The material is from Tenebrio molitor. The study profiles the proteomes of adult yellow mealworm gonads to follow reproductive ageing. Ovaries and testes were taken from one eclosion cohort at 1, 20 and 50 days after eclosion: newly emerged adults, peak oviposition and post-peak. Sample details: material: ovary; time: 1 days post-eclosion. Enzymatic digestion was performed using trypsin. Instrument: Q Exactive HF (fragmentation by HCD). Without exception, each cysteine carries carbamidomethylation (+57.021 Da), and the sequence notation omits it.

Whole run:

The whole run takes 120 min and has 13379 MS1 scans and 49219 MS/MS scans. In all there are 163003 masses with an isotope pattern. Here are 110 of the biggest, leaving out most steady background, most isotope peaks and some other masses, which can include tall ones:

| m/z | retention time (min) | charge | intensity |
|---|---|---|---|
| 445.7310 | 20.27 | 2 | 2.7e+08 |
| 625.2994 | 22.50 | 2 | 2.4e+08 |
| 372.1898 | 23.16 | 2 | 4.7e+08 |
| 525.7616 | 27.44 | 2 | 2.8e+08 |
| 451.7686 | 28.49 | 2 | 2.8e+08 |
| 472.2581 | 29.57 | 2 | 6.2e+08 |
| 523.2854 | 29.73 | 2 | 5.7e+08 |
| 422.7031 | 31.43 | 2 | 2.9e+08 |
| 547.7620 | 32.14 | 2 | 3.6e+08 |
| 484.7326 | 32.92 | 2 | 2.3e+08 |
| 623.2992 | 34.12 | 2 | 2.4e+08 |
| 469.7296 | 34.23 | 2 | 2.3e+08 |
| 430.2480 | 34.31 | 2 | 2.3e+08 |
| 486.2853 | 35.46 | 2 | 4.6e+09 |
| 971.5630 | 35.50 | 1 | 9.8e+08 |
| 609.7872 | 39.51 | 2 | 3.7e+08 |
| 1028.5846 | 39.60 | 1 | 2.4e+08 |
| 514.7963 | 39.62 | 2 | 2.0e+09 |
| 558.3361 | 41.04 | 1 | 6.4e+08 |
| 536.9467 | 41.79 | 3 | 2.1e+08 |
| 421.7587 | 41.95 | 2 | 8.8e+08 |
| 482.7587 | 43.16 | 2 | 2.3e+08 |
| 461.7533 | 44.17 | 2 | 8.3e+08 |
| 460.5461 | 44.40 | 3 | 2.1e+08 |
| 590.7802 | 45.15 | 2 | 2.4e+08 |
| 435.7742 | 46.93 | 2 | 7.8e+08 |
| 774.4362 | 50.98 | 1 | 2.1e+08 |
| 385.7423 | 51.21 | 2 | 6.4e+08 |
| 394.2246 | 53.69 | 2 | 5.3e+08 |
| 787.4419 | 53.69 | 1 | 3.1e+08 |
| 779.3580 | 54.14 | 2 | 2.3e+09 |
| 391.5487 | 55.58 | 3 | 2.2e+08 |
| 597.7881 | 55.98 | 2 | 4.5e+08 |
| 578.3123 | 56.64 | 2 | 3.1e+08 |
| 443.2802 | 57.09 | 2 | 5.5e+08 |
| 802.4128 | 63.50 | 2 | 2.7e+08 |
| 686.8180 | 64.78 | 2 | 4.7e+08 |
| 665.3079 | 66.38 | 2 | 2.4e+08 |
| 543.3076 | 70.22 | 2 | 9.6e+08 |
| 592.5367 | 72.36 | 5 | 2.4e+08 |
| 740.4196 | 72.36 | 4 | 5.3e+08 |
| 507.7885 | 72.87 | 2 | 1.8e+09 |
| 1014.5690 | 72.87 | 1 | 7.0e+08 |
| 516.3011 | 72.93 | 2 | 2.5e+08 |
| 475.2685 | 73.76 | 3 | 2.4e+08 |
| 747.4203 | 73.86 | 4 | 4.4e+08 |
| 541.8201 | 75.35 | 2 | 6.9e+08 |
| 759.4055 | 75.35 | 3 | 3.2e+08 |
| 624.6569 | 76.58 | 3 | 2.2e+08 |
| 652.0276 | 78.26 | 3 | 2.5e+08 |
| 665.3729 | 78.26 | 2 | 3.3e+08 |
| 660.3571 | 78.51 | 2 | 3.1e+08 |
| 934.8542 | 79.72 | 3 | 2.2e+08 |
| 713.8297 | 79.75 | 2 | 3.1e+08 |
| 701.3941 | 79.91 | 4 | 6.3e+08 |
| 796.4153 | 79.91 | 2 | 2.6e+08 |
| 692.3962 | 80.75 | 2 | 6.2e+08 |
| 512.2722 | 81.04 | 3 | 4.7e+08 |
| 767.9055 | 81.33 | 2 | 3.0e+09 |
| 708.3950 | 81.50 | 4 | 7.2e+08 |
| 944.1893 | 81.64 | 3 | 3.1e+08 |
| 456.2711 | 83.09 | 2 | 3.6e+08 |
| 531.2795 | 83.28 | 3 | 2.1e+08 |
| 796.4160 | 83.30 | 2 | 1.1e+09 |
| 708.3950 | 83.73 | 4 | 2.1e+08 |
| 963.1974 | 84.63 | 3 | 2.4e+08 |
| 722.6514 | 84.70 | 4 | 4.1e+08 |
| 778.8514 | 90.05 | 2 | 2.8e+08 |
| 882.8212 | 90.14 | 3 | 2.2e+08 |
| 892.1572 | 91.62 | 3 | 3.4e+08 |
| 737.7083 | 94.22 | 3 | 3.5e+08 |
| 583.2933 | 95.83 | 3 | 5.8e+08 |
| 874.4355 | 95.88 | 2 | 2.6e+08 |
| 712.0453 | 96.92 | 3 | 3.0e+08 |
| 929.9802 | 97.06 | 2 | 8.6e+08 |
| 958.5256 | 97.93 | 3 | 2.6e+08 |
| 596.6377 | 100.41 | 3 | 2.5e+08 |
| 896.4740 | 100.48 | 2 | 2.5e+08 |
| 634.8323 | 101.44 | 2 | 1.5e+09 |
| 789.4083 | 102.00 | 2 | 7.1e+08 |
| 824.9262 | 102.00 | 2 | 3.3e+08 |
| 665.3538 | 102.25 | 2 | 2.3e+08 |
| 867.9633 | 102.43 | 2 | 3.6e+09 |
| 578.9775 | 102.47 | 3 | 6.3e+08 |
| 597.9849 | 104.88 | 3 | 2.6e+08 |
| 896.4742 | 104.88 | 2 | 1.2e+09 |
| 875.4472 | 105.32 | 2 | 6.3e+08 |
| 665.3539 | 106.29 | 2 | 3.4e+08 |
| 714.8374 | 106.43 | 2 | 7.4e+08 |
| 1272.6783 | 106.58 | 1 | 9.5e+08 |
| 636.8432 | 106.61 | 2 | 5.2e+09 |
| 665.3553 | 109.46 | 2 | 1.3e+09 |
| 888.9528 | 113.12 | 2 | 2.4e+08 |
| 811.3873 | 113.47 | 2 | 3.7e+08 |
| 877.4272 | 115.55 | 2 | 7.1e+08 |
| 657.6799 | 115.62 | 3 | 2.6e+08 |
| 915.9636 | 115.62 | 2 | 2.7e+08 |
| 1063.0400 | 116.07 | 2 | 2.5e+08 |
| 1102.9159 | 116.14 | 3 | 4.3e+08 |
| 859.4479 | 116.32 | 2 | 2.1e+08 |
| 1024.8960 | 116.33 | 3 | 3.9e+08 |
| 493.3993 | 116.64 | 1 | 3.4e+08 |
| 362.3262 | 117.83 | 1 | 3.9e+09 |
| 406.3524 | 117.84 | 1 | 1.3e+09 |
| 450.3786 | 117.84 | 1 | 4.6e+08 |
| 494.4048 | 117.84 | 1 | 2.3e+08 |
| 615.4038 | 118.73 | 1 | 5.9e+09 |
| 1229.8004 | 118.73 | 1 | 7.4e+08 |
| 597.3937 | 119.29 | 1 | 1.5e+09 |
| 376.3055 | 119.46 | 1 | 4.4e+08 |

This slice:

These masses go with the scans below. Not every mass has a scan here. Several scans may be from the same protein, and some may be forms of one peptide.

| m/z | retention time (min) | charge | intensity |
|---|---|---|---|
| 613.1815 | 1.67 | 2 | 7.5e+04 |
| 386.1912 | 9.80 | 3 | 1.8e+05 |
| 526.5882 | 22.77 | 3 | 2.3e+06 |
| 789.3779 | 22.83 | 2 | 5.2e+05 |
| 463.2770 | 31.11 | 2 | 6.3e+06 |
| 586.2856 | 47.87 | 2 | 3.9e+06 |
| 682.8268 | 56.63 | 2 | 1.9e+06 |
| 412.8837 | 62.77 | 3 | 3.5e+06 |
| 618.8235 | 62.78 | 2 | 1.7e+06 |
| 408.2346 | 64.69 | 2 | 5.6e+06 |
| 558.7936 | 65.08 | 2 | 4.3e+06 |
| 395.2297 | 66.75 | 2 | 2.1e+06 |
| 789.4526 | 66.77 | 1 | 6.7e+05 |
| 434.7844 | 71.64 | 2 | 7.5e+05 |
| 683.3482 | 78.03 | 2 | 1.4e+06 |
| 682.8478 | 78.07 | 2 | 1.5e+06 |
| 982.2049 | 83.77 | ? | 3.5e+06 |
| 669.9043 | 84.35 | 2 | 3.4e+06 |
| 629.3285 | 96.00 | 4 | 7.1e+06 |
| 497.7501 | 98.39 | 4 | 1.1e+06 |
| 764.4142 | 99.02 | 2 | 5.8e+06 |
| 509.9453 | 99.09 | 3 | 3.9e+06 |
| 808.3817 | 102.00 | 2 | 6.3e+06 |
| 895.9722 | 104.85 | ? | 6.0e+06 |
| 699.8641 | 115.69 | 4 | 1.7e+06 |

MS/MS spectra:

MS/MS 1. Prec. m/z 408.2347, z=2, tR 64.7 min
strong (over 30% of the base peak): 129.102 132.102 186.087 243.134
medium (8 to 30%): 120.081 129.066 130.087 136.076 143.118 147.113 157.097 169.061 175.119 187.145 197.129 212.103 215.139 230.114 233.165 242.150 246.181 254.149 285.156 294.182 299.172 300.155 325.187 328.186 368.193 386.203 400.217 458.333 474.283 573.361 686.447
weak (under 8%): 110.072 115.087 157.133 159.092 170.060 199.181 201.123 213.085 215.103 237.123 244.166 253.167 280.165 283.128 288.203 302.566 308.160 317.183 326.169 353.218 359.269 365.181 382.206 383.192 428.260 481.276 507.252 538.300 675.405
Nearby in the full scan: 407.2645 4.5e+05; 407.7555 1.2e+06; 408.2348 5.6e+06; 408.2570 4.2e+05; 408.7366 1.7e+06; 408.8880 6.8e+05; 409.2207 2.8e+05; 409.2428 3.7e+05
Candidate peptides:
#1 EVADLLR (0.65)
#2 GVANEVVK (0.10)
#3 another sequence or form (0.25)
The fragments do not clearly separate these candidates.
Peak labels for the first candidate: 175.119 is y(1), 201.123 is a(2), 288.203 is y(2), 294.182 is y(5) 2+, 300.155 is b(3)

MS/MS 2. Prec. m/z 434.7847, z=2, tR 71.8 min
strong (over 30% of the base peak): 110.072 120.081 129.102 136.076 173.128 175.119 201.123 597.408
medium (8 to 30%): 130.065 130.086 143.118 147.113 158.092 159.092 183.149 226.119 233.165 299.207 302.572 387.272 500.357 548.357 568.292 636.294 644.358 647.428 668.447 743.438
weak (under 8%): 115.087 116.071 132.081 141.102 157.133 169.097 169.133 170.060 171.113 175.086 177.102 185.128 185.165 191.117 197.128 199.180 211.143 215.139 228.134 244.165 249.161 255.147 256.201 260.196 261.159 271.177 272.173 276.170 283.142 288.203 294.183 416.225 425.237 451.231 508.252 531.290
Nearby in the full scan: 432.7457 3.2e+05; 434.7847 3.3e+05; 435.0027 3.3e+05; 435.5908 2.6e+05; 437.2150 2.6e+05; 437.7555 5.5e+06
Candidate peptides:
#1 SLAPLVLR (0.99)
Peak labels: 158.092 is y(1)-NH3, 173.128 is a(2), 175.119 is y(1), 201.123 is b(2), 244.165 is a(3), 271.177 is y(2)-NH3, 288.203 is y(2), 299.207 is y(5) 2+, 387.272 is y(3), 500.357 is y(4), 597.408 is y(5), 668.447 is y(6)

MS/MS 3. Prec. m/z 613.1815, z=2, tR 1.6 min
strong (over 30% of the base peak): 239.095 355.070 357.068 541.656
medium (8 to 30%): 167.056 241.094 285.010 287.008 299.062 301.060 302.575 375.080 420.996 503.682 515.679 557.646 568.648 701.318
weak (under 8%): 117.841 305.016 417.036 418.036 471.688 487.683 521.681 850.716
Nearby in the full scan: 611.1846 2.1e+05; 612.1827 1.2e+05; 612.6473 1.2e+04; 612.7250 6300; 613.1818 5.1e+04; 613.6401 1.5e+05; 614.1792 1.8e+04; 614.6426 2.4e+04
Candidate peptides: unknown

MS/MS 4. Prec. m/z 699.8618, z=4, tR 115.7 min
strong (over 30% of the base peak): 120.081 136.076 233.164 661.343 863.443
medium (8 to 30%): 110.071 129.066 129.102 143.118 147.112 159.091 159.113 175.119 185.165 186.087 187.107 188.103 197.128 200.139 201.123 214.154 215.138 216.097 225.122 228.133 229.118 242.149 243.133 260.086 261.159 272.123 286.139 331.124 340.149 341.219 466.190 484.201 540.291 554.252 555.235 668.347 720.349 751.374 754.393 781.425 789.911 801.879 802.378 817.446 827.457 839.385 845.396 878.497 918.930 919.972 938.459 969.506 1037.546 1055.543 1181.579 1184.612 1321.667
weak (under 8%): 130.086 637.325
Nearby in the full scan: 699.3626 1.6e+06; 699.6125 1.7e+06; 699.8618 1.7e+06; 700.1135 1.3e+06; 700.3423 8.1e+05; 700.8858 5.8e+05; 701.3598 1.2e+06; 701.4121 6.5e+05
Candidate peptides:
#1 QLDSGAIGDVLFASVHFGQALQHVER isolated at M+2 (0.99)
Peak labels: 110.071 is imm(H), 120.081 is imm(F), 129.066 is int GA, 159.113 is int SV-CO, 175.119 is y(1), 186.087 is int GQ, 187.107 is int SV, 201.123 is int LD-CO, 214.154 is a(2), 216.097 is int SGA, 225.122 is b(2)-NH3, 229.118 is int LD, 233.164 is int LF-CO, 242.149 is b(2), 260.086 is int DSG, 261.159 is int LF, 272.123 is int GDV, 286.139 is int IGD, 331.124 is int DSGA, 340.149 is b(3)-NH3, 484.201 is b(5)-NH3, 540.291 is y(4), 554.252 is b(6)-H2O, 555.235 is b(6)-NH3, 661.343 is y(11) 2+, 668.347 is y(5), 754.393 is y(13) 2+, 781.425 is y(6), 789.911 is y(14) 2+, 839.385 is b(9)-H2O, 863.443 is y(15) 2+, 919.972 is y(16) 2+, 938.459 is b(10)-H2O, 969.506 is y(17) 2+, 1037.546 is y(9), 1055.543 is y(19) 2+, 1184.612 is y(10), 1321.667 is y(11)

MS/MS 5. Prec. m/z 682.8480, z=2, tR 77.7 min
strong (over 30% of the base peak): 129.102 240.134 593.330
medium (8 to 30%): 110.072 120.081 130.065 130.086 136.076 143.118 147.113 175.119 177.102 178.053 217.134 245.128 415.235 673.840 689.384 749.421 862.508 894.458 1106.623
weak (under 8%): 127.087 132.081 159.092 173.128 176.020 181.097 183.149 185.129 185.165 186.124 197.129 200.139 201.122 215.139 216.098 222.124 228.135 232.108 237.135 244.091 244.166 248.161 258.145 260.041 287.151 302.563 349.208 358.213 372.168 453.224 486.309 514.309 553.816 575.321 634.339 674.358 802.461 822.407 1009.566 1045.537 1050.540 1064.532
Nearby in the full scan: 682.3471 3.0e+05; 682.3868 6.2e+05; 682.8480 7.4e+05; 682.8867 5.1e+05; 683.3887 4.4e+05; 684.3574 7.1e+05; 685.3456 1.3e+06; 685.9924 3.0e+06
Candidate peptides:
#1 QWGVPYVETSAK (0.90)
Peak labels: 129.102 is y(1)-H2O, 130.086 is y(1)-NH3, 136.076 is imm(Y), 147.113 is y(1), 159.092 is imm(W), 200.139 is y(2)-H2O, 201.122 is y(2)-NH3, 287.151 is a(2), 372.168 is b(3), 453.224 is b(4)-H2O, 634.339 is y(6), 673.840 is precursor-H2O 2+, 894.458 is y(8), 1050.540 is y(10)

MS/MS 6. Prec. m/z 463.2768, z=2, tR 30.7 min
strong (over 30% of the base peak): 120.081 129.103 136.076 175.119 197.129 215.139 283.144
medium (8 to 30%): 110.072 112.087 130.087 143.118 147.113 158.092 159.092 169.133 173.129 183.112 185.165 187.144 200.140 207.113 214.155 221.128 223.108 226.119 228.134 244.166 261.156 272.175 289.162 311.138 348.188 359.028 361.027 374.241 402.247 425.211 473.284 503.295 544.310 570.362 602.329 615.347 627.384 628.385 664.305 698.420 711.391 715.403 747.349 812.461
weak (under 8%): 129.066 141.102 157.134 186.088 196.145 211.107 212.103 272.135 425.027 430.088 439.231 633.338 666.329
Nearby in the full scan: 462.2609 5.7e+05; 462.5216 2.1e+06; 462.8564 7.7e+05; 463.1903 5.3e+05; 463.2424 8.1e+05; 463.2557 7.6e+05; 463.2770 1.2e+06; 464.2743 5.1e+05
Candidate peptides:
#1 INAGPVLNK (0.90)
Peak labels: 129.103 is y(1)-H2O, 130.087 is y(1)-NH3, 147.113 is y(1), 200.140 is a(2), 211.107 is b(2)-NH3, 228.134 is b(2), 261.156 is y(2), 374.241 is y(3), 570.362 is y(5), 627.384 is y(6), 698.420 is y(7), 812.461 is y(8)

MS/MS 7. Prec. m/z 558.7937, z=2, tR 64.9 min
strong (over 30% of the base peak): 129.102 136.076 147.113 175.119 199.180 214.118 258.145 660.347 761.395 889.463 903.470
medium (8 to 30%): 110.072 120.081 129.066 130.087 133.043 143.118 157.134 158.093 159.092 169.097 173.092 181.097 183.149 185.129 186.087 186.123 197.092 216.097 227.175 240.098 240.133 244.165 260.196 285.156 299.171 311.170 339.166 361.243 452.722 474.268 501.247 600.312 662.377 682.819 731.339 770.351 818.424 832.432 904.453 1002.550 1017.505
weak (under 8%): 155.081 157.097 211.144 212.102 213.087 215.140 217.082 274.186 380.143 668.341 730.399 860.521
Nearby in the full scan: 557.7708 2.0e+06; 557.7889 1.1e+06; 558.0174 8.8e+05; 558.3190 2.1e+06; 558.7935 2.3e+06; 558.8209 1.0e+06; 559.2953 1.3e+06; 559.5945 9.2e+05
Candidate peptides:
#1 VNAATWALDR (0.99)
Peak labels: 158.093 is y(1)-NH3, 159.092 is imm(W), 175.119 is y(1), 186.123 is a(2), 197.092 is b(2)-NH3, 214.118 is b(2), 285.156 is b(3), 339.166 is b(4)-NH3, 474.268 is y(4), 660.347 is y(5), 761.395 is y(6), 832.432 is y(7), 903.470 is y(8), 1017.505 is y(9)

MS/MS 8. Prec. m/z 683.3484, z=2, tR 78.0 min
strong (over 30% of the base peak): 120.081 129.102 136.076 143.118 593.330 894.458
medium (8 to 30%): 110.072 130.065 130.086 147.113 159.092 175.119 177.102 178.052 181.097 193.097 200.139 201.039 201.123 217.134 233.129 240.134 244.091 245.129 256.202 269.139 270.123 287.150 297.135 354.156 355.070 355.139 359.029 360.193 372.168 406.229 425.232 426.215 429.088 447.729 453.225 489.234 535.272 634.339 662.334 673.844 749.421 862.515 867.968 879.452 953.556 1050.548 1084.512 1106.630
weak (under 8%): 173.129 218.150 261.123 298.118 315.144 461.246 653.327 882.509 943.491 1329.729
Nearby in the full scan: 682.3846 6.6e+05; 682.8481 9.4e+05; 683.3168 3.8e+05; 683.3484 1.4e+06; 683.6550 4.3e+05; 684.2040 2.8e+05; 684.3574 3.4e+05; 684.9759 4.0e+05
Candidate peptides:
#1 QWGVPYVETSAK isolated at M+1 (0.99)
Peak labels: 129.102 is y(1)-H2O, 130.086 is y(1)-NH3, 136.076 is imm(Y), 147.113 is y(1), 159.092 is imm(W), 200.139 is y(2)-H2O, 201.123 is y(2)-NH3, 218.150 is y(2), 287.150 is a(2), 297.135 is b(2)-H2O, 298.118 is b(2)-NH3, 315.144 is b(2), 354.156 is b(3)-H2O, 355.139 is b(3)-NH3, 360.193 is int VPY, 372.168 is b(3), 406.229 is y(4), 447.729 is y(8) 2+, 453.225 is b(4)-H2O, 489.234 is int PYVE, 535.272 is y(5), 634.339 is y(6), 673.844 is precursor-H2O 2+, 894.458 is y(8), 1050.548 is y(10)

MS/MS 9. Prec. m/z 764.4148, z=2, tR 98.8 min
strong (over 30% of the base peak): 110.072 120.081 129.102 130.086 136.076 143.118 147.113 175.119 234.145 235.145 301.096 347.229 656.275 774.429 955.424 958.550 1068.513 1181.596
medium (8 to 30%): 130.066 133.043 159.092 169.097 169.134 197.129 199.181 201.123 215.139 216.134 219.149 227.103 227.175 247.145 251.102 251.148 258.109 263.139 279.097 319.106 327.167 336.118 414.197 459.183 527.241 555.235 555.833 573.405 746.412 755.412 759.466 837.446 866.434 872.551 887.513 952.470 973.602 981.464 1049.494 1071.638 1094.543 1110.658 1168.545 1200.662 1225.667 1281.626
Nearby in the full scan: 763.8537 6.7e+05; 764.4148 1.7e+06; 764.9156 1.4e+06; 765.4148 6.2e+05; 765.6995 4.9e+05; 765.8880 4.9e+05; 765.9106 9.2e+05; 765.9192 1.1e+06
Candidate peptides:
#1 ASCVHTLADLLLSK (0.99)
Peak labels: 110.072 is imm(H), 129.102 is y(1)-H2O, 130.086 is y(1)-NH3, 133.043 is imm(C(cam)), 147.113 is y(1), 216.134 is y(2)-H2O, 234.145 is y(2), 301.096 is b(3)-H2O, 319.106 is b(3), 347.229 is y(3), 527.241 is a(5), 555.235 is b(5), 555.833 is y(10) 2+, 573.405 is y(5), 656.275 is b(6), 755.412 is precursor-H2O 2+, 759.466 is y(7), 872.551 is y(8), 955.424 is b(9), 973.602 is y(9), 1068.513 is b(10), 1110.658 is y(10), 1181.596 is b(11)
Probable second peptide in the scan: SNQEIAIGGWTVVR (2+, m/z 765.41): 175.119 is y(1), 459.183 is b(4), 774.429 is y(7), 887.513 is y(8), 958.550 is y(9), 1071.638 is y(10)

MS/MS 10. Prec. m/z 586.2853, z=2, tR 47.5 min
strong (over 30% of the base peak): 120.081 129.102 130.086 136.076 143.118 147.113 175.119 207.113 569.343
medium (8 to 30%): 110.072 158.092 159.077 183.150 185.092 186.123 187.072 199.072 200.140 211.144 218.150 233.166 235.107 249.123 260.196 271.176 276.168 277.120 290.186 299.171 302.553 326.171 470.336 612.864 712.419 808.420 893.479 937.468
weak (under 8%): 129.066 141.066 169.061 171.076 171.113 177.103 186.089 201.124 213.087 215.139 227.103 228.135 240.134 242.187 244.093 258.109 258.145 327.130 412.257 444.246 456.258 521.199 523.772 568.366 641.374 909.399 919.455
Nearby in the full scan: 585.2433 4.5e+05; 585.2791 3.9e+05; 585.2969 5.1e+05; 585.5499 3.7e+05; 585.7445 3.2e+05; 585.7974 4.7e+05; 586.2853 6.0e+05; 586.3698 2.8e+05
Candidate peptides:
#1 AYEGYEQLAK (0.90)
Peak labels: 129.102 is y(1)-H2O, 130.086 is y(1)-NH3, 136.076 is imm(Y), 147.113 is y(1), 200.140 is y(2)-H2O, 201.124 is y(2)-NH3, 207.113 is a(2), 218.150 is y(2), 235.107 is b(2), 808.420 is y(7), 919.455 is y(8)-H2O, 937.468 is y(8)

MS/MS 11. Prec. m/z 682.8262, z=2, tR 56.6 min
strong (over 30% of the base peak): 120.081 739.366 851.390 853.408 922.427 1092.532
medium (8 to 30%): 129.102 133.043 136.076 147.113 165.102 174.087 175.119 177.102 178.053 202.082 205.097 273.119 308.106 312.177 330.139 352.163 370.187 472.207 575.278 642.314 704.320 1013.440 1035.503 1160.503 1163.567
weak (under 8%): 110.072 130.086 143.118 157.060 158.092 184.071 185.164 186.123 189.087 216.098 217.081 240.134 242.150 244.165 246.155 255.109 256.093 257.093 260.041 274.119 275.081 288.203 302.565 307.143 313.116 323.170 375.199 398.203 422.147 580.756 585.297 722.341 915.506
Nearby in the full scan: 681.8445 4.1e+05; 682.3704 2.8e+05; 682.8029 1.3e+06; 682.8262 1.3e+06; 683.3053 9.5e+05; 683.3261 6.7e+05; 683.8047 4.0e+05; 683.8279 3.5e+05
Candidate peptides:
#1 NSAGLAFEAEEAR (0.99)
Peak labels: 120.081 is imm(F), 158.092 is y(1)-NH3, 174.087 is a(2), 175.119 is y(1), 184.071 is b(2)-H2O, 202.082 is b(2), 216.098 is int SAG, 242.150 is int AGL, 246.155 is y(2), 255.109 is b(3)-H2O, 256.093 is b(3)-NH3, 273.119 is b(3), 313.116 is b(4)-NH3, 330.139 is b(4), 375.199 is y(3), 575.278 is y(5), 704.320 is y(6), 851.390 is y(7), 922.427 is y(8), 1035.503 is y(9), 1092.532 is y(10), 1163.567 is y(11)

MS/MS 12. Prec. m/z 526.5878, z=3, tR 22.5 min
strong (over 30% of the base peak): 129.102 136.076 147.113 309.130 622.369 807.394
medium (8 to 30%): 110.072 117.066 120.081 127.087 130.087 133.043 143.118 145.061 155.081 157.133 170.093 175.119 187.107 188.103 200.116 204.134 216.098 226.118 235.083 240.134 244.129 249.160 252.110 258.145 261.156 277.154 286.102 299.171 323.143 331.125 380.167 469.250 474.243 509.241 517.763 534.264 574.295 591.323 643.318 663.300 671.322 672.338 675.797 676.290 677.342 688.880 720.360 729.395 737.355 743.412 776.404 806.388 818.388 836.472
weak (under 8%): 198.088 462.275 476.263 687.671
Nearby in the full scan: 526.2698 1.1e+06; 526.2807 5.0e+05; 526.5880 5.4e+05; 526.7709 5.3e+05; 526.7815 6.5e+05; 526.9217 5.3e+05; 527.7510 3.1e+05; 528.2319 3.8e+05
Candidate peptides:
#1 KVDSACVFHNASSR (0.90)
Peak labels: 110.072 is imm(H), 120.081 is imm(F), 133.043 is imm(C(cam)), 175.119 is y(1), 534.264 is y(5), 671.322 is y(6), 675.797 is y(12) 2+, 818.388 is y(7)

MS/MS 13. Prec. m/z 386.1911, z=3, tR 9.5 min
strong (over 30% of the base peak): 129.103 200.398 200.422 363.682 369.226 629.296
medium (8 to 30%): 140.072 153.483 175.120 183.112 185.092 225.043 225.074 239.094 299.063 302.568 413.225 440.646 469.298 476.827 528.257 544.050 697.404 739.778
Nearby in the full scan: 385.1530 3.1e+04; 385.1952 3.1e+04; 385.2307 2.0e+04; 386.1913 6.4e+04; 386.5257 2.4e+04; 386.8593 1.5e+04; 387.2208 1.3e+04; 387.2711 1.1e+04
Candidate peptides:
#1 ETLSPTDHTR (0.80)
#2 another sequence or form (0.20)
Peak labels: 175.120 is y(1), 363.682 is y(6) 2+, 413.225 is y(3), 528.257 is b(5), 629.296 is y(5)

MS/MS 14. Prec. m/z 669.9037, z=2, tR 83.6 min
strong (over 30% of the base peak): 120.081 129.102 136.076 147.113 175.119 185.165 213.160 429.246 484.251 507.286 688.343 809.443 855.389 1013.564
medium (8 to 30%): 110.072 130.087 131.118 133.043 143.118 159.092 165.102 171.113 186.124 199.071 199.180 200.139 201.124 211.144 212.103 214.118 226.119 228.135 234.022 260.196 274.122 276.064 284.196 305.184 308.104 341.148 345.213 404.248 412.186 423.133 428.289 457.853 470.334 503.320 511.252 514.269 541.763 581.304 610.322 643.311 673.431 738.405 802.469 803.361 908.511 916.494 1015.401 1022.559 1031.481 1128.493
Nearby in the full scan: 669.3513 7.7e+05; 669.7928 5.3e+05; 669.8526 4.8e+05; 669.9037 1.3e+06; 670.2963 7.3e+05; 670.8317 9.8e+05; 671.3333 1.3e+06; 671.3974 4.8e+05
Candidate peptides:
#1 VLLPNEGIVVGTK (0.99)
Peak labels: 129.102 is y(1)-H2O, 130.087 is y(1)-NH3, 147.113 is y(1), 185.165 is a(2), 213.160 is b(2), 305.184 is y(3), 341.148 is int PNE, 404.248 is y(4), 503.320 is y(5), 507.286 is y(10) 2+, 511.252 is int PNEGI, 610.322 is int PNEGIV, 673.431 is y(7), 802.469 is y(8), 1013.564 is y(10)
Probable second peptide in the scan: FCDLDGFPPDR (2+, m/z 669.79): 175.119 is y(1), 308.104 is b(2), 423.133 is b(3), 484.251 is y(4), 688.343 is y(6), 1031.481 is y(9)

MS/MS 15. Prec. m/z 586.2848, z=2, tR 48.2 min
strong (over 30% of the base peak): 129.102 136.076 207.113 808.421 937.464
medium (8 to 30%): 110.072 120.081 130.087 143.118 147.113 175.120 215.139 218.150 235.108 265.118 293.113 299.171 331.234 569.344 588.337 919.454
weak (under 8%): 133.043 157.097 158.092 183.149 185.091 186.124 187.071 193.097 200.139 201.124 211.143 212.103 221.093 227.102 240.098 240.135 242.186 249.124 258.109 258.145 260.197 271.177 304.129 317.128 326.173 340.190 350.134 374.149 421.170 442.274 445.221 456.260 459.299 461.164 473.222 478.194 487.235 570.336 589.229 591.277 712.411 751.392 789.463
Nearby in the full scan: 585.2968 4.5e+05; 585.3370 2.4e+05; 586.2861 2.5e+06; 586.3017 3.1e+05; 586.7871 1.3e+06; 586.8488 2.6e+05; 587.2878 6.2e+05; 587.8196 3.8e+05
Same precursor as scan 10. The peaks in common include that scan's b(2), y(1), y(2), y(7) and y(8).
Candidate peptides:
#1 AYEGYEQLAK (0.99)
Peak labels: 129.102 is y(1)-H2O, 130.087 is y(1)-NH3, 136.076 is imm(Y), 147.113 is y(1), 187.071 is int EG, 193.097 is int GY-CO, 200.139 is y(2)-H2O, 201.124 is y(2)-NH3, 207.113 is a(2), 218.150 is y(2), 221.093 is int GY, 235.108 is b(2), 240.098 is int EQ-H2O, 258.109 is int EQ, 265.118 is int YE-CO, 293.113 is int YE, 331.234 is y(3), 350.134 is int YEG, 421.170 is b(4), 478.194 is int GYEQ, 588.337 is y(5), 751.392 is y(6), 808.421 is y(7), 919.454 is y(8)-H2O, 937.464 is y(8)

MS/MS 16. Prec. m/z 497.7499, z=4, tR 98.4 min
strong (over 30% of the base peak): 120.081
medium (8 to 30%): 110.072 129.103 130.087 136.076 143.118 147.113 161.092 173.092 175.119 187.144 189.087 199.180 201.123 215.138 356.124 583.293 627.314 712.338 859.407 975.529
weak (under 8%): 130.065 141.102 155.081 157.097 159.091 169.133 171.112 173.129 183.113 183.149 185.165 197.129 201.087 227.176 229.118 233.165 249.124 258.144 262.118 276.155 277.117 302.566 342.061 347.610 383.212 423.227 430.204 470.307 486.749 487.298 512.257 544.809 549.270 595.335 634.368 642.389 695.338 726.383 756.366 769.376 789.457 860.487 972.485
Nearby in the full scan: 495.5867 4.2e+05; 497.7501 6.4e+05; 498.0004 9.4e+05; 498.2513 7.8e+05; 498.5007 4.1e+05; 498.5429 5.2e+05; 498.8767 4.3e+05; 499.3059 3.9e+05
Candidate peptides:
#1 FNFHNSVGLLFEAEHAR (0.99)
Peak labels: 110.072 is imm(H), 120.081 is imm(F), 175.119 is y(1), 262.118 is b(2), 383.212 is y(3), 430.204 is y(7) 2+, 486.749 is y(8) 2+, 512.257 is y(4), 583.293 is y(5), 712.338 is y(6), 859.407 is y(7), 972.485 is y(8)

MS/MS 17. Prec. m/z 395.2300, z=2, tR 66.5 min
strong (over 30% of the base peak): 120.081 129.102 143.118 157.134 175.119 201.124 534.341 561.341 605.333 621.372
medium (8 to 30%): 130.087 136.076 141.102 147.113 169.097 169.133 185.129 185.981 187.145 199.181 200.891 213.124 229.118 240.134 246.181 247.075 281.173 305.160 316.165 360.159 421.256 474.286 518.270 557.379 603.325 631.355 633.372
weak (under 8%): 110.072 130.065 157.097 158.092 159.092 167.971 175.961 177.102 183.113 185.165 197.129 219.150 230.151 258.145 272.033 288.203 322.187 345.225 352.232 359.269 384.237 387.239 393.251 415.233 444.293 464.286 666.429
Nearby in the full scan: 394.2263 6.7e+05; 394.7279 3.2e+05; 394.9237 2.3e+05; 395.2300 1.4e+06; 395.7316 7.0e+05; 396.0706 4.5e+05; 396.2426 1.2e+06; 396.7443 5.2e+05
Candidate peptides:
#1 ALMDLVK (0.85)
#2 DLPAFVK (0.10)
The fragments do not clearly separate these candidates.
Peak labels for the first candidate: 129.102 is y(1)-H2O, 130.087 is y(1)-NH3, 147.113 is y(1), 157.134 is a(2), 185.129 is b(2), 246.181 is y(2), 316.165 is b(3), 359.269 is y(3), 360.159 is int LMD, 605.333 is y(5)

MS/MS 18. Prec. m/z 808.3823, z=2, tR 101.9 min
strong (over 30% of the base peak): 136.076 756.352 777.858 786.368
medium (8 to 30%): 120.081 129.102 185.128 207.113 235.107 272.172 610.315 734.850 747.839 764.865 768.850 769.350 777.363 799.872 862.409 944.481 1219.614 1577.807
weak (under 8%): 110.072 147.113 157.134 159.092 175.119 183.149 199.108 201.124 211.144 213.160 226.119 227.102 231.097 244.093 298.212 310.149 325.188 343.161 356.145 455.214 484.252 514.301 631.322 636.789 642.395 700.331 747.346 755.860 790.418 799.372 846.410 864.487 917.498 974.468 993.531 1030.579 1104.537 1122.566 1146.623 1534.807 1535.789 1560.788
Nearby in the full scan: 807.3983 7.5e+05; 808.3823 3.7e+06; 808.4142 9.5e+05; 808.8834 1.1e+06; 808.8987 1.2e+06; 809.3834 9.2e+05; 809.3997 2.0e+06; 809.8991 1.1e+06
Candidate peptides: not identified

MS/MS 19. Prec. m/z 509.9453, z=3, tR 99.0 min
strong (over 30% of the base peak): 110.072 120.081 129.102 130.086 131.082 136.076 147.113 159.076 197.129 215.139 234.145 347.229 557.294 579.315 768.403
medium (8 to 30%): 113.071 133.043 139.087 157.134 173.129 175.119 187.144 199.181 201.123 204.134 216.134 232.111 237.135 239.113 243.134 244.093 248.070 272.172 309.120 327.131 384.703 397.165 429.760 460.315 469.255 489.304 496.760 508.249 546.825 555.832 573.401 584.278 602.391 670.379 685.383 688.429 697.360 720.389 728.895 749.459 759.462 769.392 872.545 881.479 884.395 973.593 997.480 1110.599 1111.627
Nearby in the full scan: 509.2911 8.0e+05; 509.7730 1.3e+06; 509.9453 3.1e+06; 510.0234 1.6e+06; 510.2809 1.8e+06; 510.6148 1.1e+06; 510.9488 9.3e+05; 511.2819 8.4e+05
The same neutral mass as scan 9, in a different charge state and at about the same time. Shared peaks include scan 9's y(1), y(2), y(3), y(5), y(7), y(8), y(9) and y(10) 2+.
Candidate peptides:
#1 ASCVHTLADLLLSK (0.99)
Peak labels: 110.072 is imm(H), 129.102 is y(1)-H2O, 130.086 is y(1)-NH3, 131.082 is a(2), 133.043 is imm(C(cam)), 147.113 is y(1), 159.076 is b(2), 216.134 is y(2)-H2O, 234.145 is y(2), 347.229 is y(3), 397.165 is int CVH, 460.315 is y(4), 546.825 is y(10)-H2O 2+, 555.832 is y(10) 2+, 573.401 is y(5), 685.383 is y(12) 2+, 688.429 is y(6), 720.389 is y(13)-NH3 2+, 728.895 is y(13) 2+, 759.462 is y(7), 872.545 is y(8), 973.593 is y(9)
Probable second peptide in the scan: KLEADINELEIALDHANK (4+, m/z 509.77): 469.255 is y(4), 557.294 is b(5), 584.278 is y(5), 670.379 is b(6), 697.360 is y(6), 768.403 is y(7), 881.479 is y(8)

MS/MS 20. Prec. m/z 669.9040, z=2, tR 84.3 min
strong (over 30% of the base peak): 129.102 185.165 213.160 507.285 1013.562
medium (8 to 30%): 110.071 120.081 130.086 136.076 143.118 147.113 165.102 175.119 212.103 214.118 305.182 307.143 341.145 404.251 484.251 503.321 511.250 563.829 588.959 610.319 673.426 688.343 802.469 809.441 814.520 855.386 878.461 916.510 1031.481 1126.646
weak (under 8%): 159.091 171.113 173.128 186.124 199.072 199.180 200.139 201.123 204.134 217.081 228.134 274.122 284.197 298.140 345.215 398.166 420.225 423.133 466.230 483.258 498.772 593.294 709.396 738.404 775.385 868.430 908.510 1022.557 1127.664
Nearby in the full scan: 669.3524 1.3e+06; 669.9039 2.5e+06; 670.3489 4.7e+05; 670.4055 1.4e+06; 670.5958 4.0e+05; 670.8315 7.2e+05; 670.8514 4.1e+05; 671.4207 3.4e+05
The same precursor as scan 14. Shared peaks include scan 14's y(1), y(3), y(4), y(5), y(7), y(8), y(10) and y(10) 2+.
Candidate peptides:
#1 VLLPNEGIVVGTK (0.98)
Peak labels: 129.102 is y(1)-H2O, 130.086 is y(1)-NH3, 143.118 is int GI-CO, 147.113 is y(1), 171.113 is int GI, 185.165 is a(2), 212.103 is int PN, 213.160 is b(2), 305.182 is y(3), 341.145 is int PNE, 398.166 is int PNEG, 404.251 is y(4), 498.772 is y(10)-NH3 2+, 503.321 is y(5), 507.285 is y(10) 2+, 511.250 is int PNEGI, 563.829 is y(11) 2+, 610.319 is int PNEGIV, 673.426 is y(7), 802.469 is y(8), 916.510 is y(9), 1013.562 is y(10), 1126.646 is y(11)

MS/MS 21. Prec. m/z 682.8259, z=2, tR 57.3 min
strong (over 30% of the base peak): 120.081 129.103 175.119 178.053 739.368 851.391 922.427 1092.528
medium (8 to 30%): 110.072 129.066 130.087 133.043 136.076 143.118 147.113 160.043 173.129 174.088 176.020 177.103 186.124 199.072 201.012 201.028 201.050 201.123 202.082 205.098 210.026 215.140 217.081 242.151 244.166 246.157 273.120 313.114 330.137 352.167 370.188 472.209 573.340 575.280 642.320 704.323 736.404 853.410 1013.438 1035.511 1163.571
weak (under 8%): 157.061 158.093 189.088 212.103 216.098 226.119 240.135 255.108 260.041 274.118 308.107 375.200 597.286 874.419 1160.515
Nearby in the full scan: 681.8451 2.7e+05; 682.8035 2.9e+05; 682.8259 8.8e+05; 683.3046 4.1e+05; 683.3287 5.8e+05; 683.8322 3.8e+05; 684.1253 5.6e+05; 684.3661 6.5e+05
Same precursor as scan 11. Recurring here: scan 11's y(3), y(5), y(6), y(7), y(8), y(9), y(10) and y(11).
Candidate peptides:
#1 NSAGLAFEAEEAR (0.99)
Peak labels: 120.081 is imm(F), 158.093 is y(1)-NH3, 174.088 is a(2), 175.119 is y(1), 202.082 is b(2), 216.098 is int SAG, 242.151 is int AGL, 246.157 is y(2), 255.108 is b(3)-H2O, 273.120 is b(3), 313.114 is b(4)-NH3, 330.137 is b(4), 375.200 is y(3), 575.280 is y(5), 704.323 is y(6), 851.391 is y(7), 922.427 is y(8), 1035.511 is y(9), 1092.528 is y(10), 1163.571 is y(11)

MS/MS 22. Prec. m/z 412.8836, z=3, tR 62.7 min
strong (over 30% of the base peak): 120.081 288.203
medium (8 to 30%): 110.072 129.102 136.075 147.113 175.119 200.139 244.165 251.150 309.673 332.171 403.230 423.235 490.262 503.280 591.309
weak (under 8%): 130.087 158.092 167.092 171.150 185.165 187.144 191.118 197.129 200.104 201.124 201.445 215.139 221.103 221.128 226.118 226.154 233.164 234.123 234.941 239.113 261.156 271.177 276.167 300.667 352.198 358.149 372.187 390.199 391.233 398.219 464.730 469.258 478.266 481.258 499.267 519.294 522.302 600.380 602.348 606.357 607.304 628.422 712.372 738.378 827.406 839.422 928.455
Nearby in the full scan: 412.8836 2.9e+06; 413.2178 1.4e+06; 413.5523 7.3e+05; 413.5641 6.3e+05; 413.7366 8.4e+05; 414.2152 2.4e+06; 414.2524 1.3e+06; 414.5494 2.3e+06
Candidate peptides:
#1 FLHTFTSDLR (0.99)
Peak labels: 110.072 is imm(H), 120.081 is imm(F), 158.092 is y(1)-NH3, 175.119 is y(1), 221.103 is int HT-H2O, 233.164 is a(2), 239.113 is int HT, 251.150 is int LH, 261.156 is b(2), 271.177 is y(2)-NH3, 288.203 is y(2), 352.198 is int LHT, 398.219 is b(3), 403.230 is y(3), 481.258 is b(4)-H2O, 490.262 is y(4), 499.267 is b(4), 591.309 is y(5), 738.378 is y(6), 839.422 is y(7)

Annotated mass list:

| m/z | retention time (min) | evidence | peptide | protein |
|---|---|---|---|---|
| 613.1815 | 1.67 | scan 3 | no label | - |
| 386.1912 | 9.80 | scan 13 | ETLSPTDHTR (uncertain) | Glutamate-5-semialdehyde dehydrogenase (A0A8J6L8J8), if the peptide is right |
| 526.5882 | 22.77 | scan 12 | KVDSACVFHNASSR | Glutamate-5-semialdehyde dehydrogenase (A0A8J6L8J8) |
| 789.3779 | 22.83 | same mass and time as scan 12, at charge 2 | KVDSACVFHNASSR | Glutamate-5-semialdehyde dehydrogenase (A0A8J6L8J8) |
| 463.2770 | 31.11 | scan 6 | INAGPVLNK | Glutamate-5-semialdehyde dehydrogenase (A0A8J6L8J8) |
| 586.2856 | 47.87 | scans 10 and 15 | AYEGYEQLAK | Oxysterol-binding protein (A0A8J6LG72) |
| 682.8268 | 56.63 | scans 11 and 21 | NSAGLAFEAEEAR | Oxysterol-binding protein (A0A8J6LG72) |
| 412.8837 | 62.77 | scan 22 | FLHTFTSDLR | Glutamate-5-semialdehyde dehydrogenase (A0A8J6L8J8) |
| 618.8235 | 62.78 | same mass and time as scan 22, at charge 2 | FLHTFTSDLR | Glutamate-5-semialdehyde dehydrogenase (A0A8J6L8J8) |
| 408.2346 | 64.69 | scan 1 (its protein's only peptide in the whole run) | EVADLLR (uncertain) | protein disulfide-isomerase (A0A8J6LCF7), if the peptide is right (rests on one peptide) |
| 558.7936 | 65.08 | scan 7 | VNAATWALDR | Glutamate-5-semialdehyde dehydrogenase (A0A8J6L8J8) |
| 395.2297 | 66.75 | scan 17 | ALMDLVK | Glutamate-5-semialdehyde dehydrogenase (A0A8J6L8J8) |
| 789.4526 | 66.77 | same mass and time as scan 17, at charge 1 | ALMDLVK | Glutamate-5-semialdehyde dehydrogenase (A0A8J6L8J8) |
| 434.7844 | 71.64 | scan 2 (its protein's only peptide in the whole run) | SLAPLVLR | Uncharacterized protein (A0A8J6L9Z4) (rests on one peptide) |
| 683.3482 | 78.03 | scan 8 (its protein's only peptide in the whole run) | QWGVPYVETSAK isolated at M+1 | ATP-dependent DNA ligase family profile domain-containing protein (A0A8J6LCE4) (rests on one peptide) |
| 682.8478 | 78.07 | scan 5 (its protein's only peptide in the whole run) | QWGVPYVETSAK | ATP-dependent DNA ligase family profile domain-containing protein (A0A8J6LCE4) (rests on one peptide) |
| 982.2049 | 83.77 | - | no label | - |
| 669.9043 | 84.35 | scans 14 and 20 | VLLPNEGIVVGTK | Oxysterol-binding protein (A0A8J6LG72) |
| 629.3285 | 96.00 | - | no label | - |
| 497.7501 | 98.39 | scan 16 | FNFHNSVGLLFEAEHAR | Oxysterol-binding protein (A0A8J6LG72) |
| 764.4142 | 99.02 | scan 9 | ASCVHTLADLLLSK | Glutamate-5-semialdehyde dehydrogenase (A0A8J6L8J8) |
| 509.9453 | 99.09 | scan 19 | ASCVHTLADLLLSK | Glutamate-5-semialdehyde dehydrogenase (A0A8J6L8J8) |
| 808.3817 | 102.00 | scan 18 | no label | - |
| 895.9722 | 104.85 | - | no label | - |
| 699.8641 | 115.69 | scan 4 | QLDSGAIGDVLFASVHFGQALQHVER isolated at M+2 | Oxysterol-binding protein (A0A8J6LG72) |

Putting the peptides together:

- Scans 4, 10, 11, 14, 15, 16, 20 and 21: 5 peptides of Oxysterol-binding protein (GEV33_002223, A0A8J6LG72). These scans cover residues 692-708, 760-769, 844-869, 938-950 and 1276-1288 of its 1329 residues.
- Scans 6, 7, 9, 12, 17, 19 and 22: 6 peptides of Glutamate-5-semialdehyde dehydrogenase (GEV33_010927, A0A8J6L8J8). These scans cover residues 359-368, 388-397, 459-472, 589-595, 718-726 and 787-800 of its 864 residues. Scan 13 may belong here too.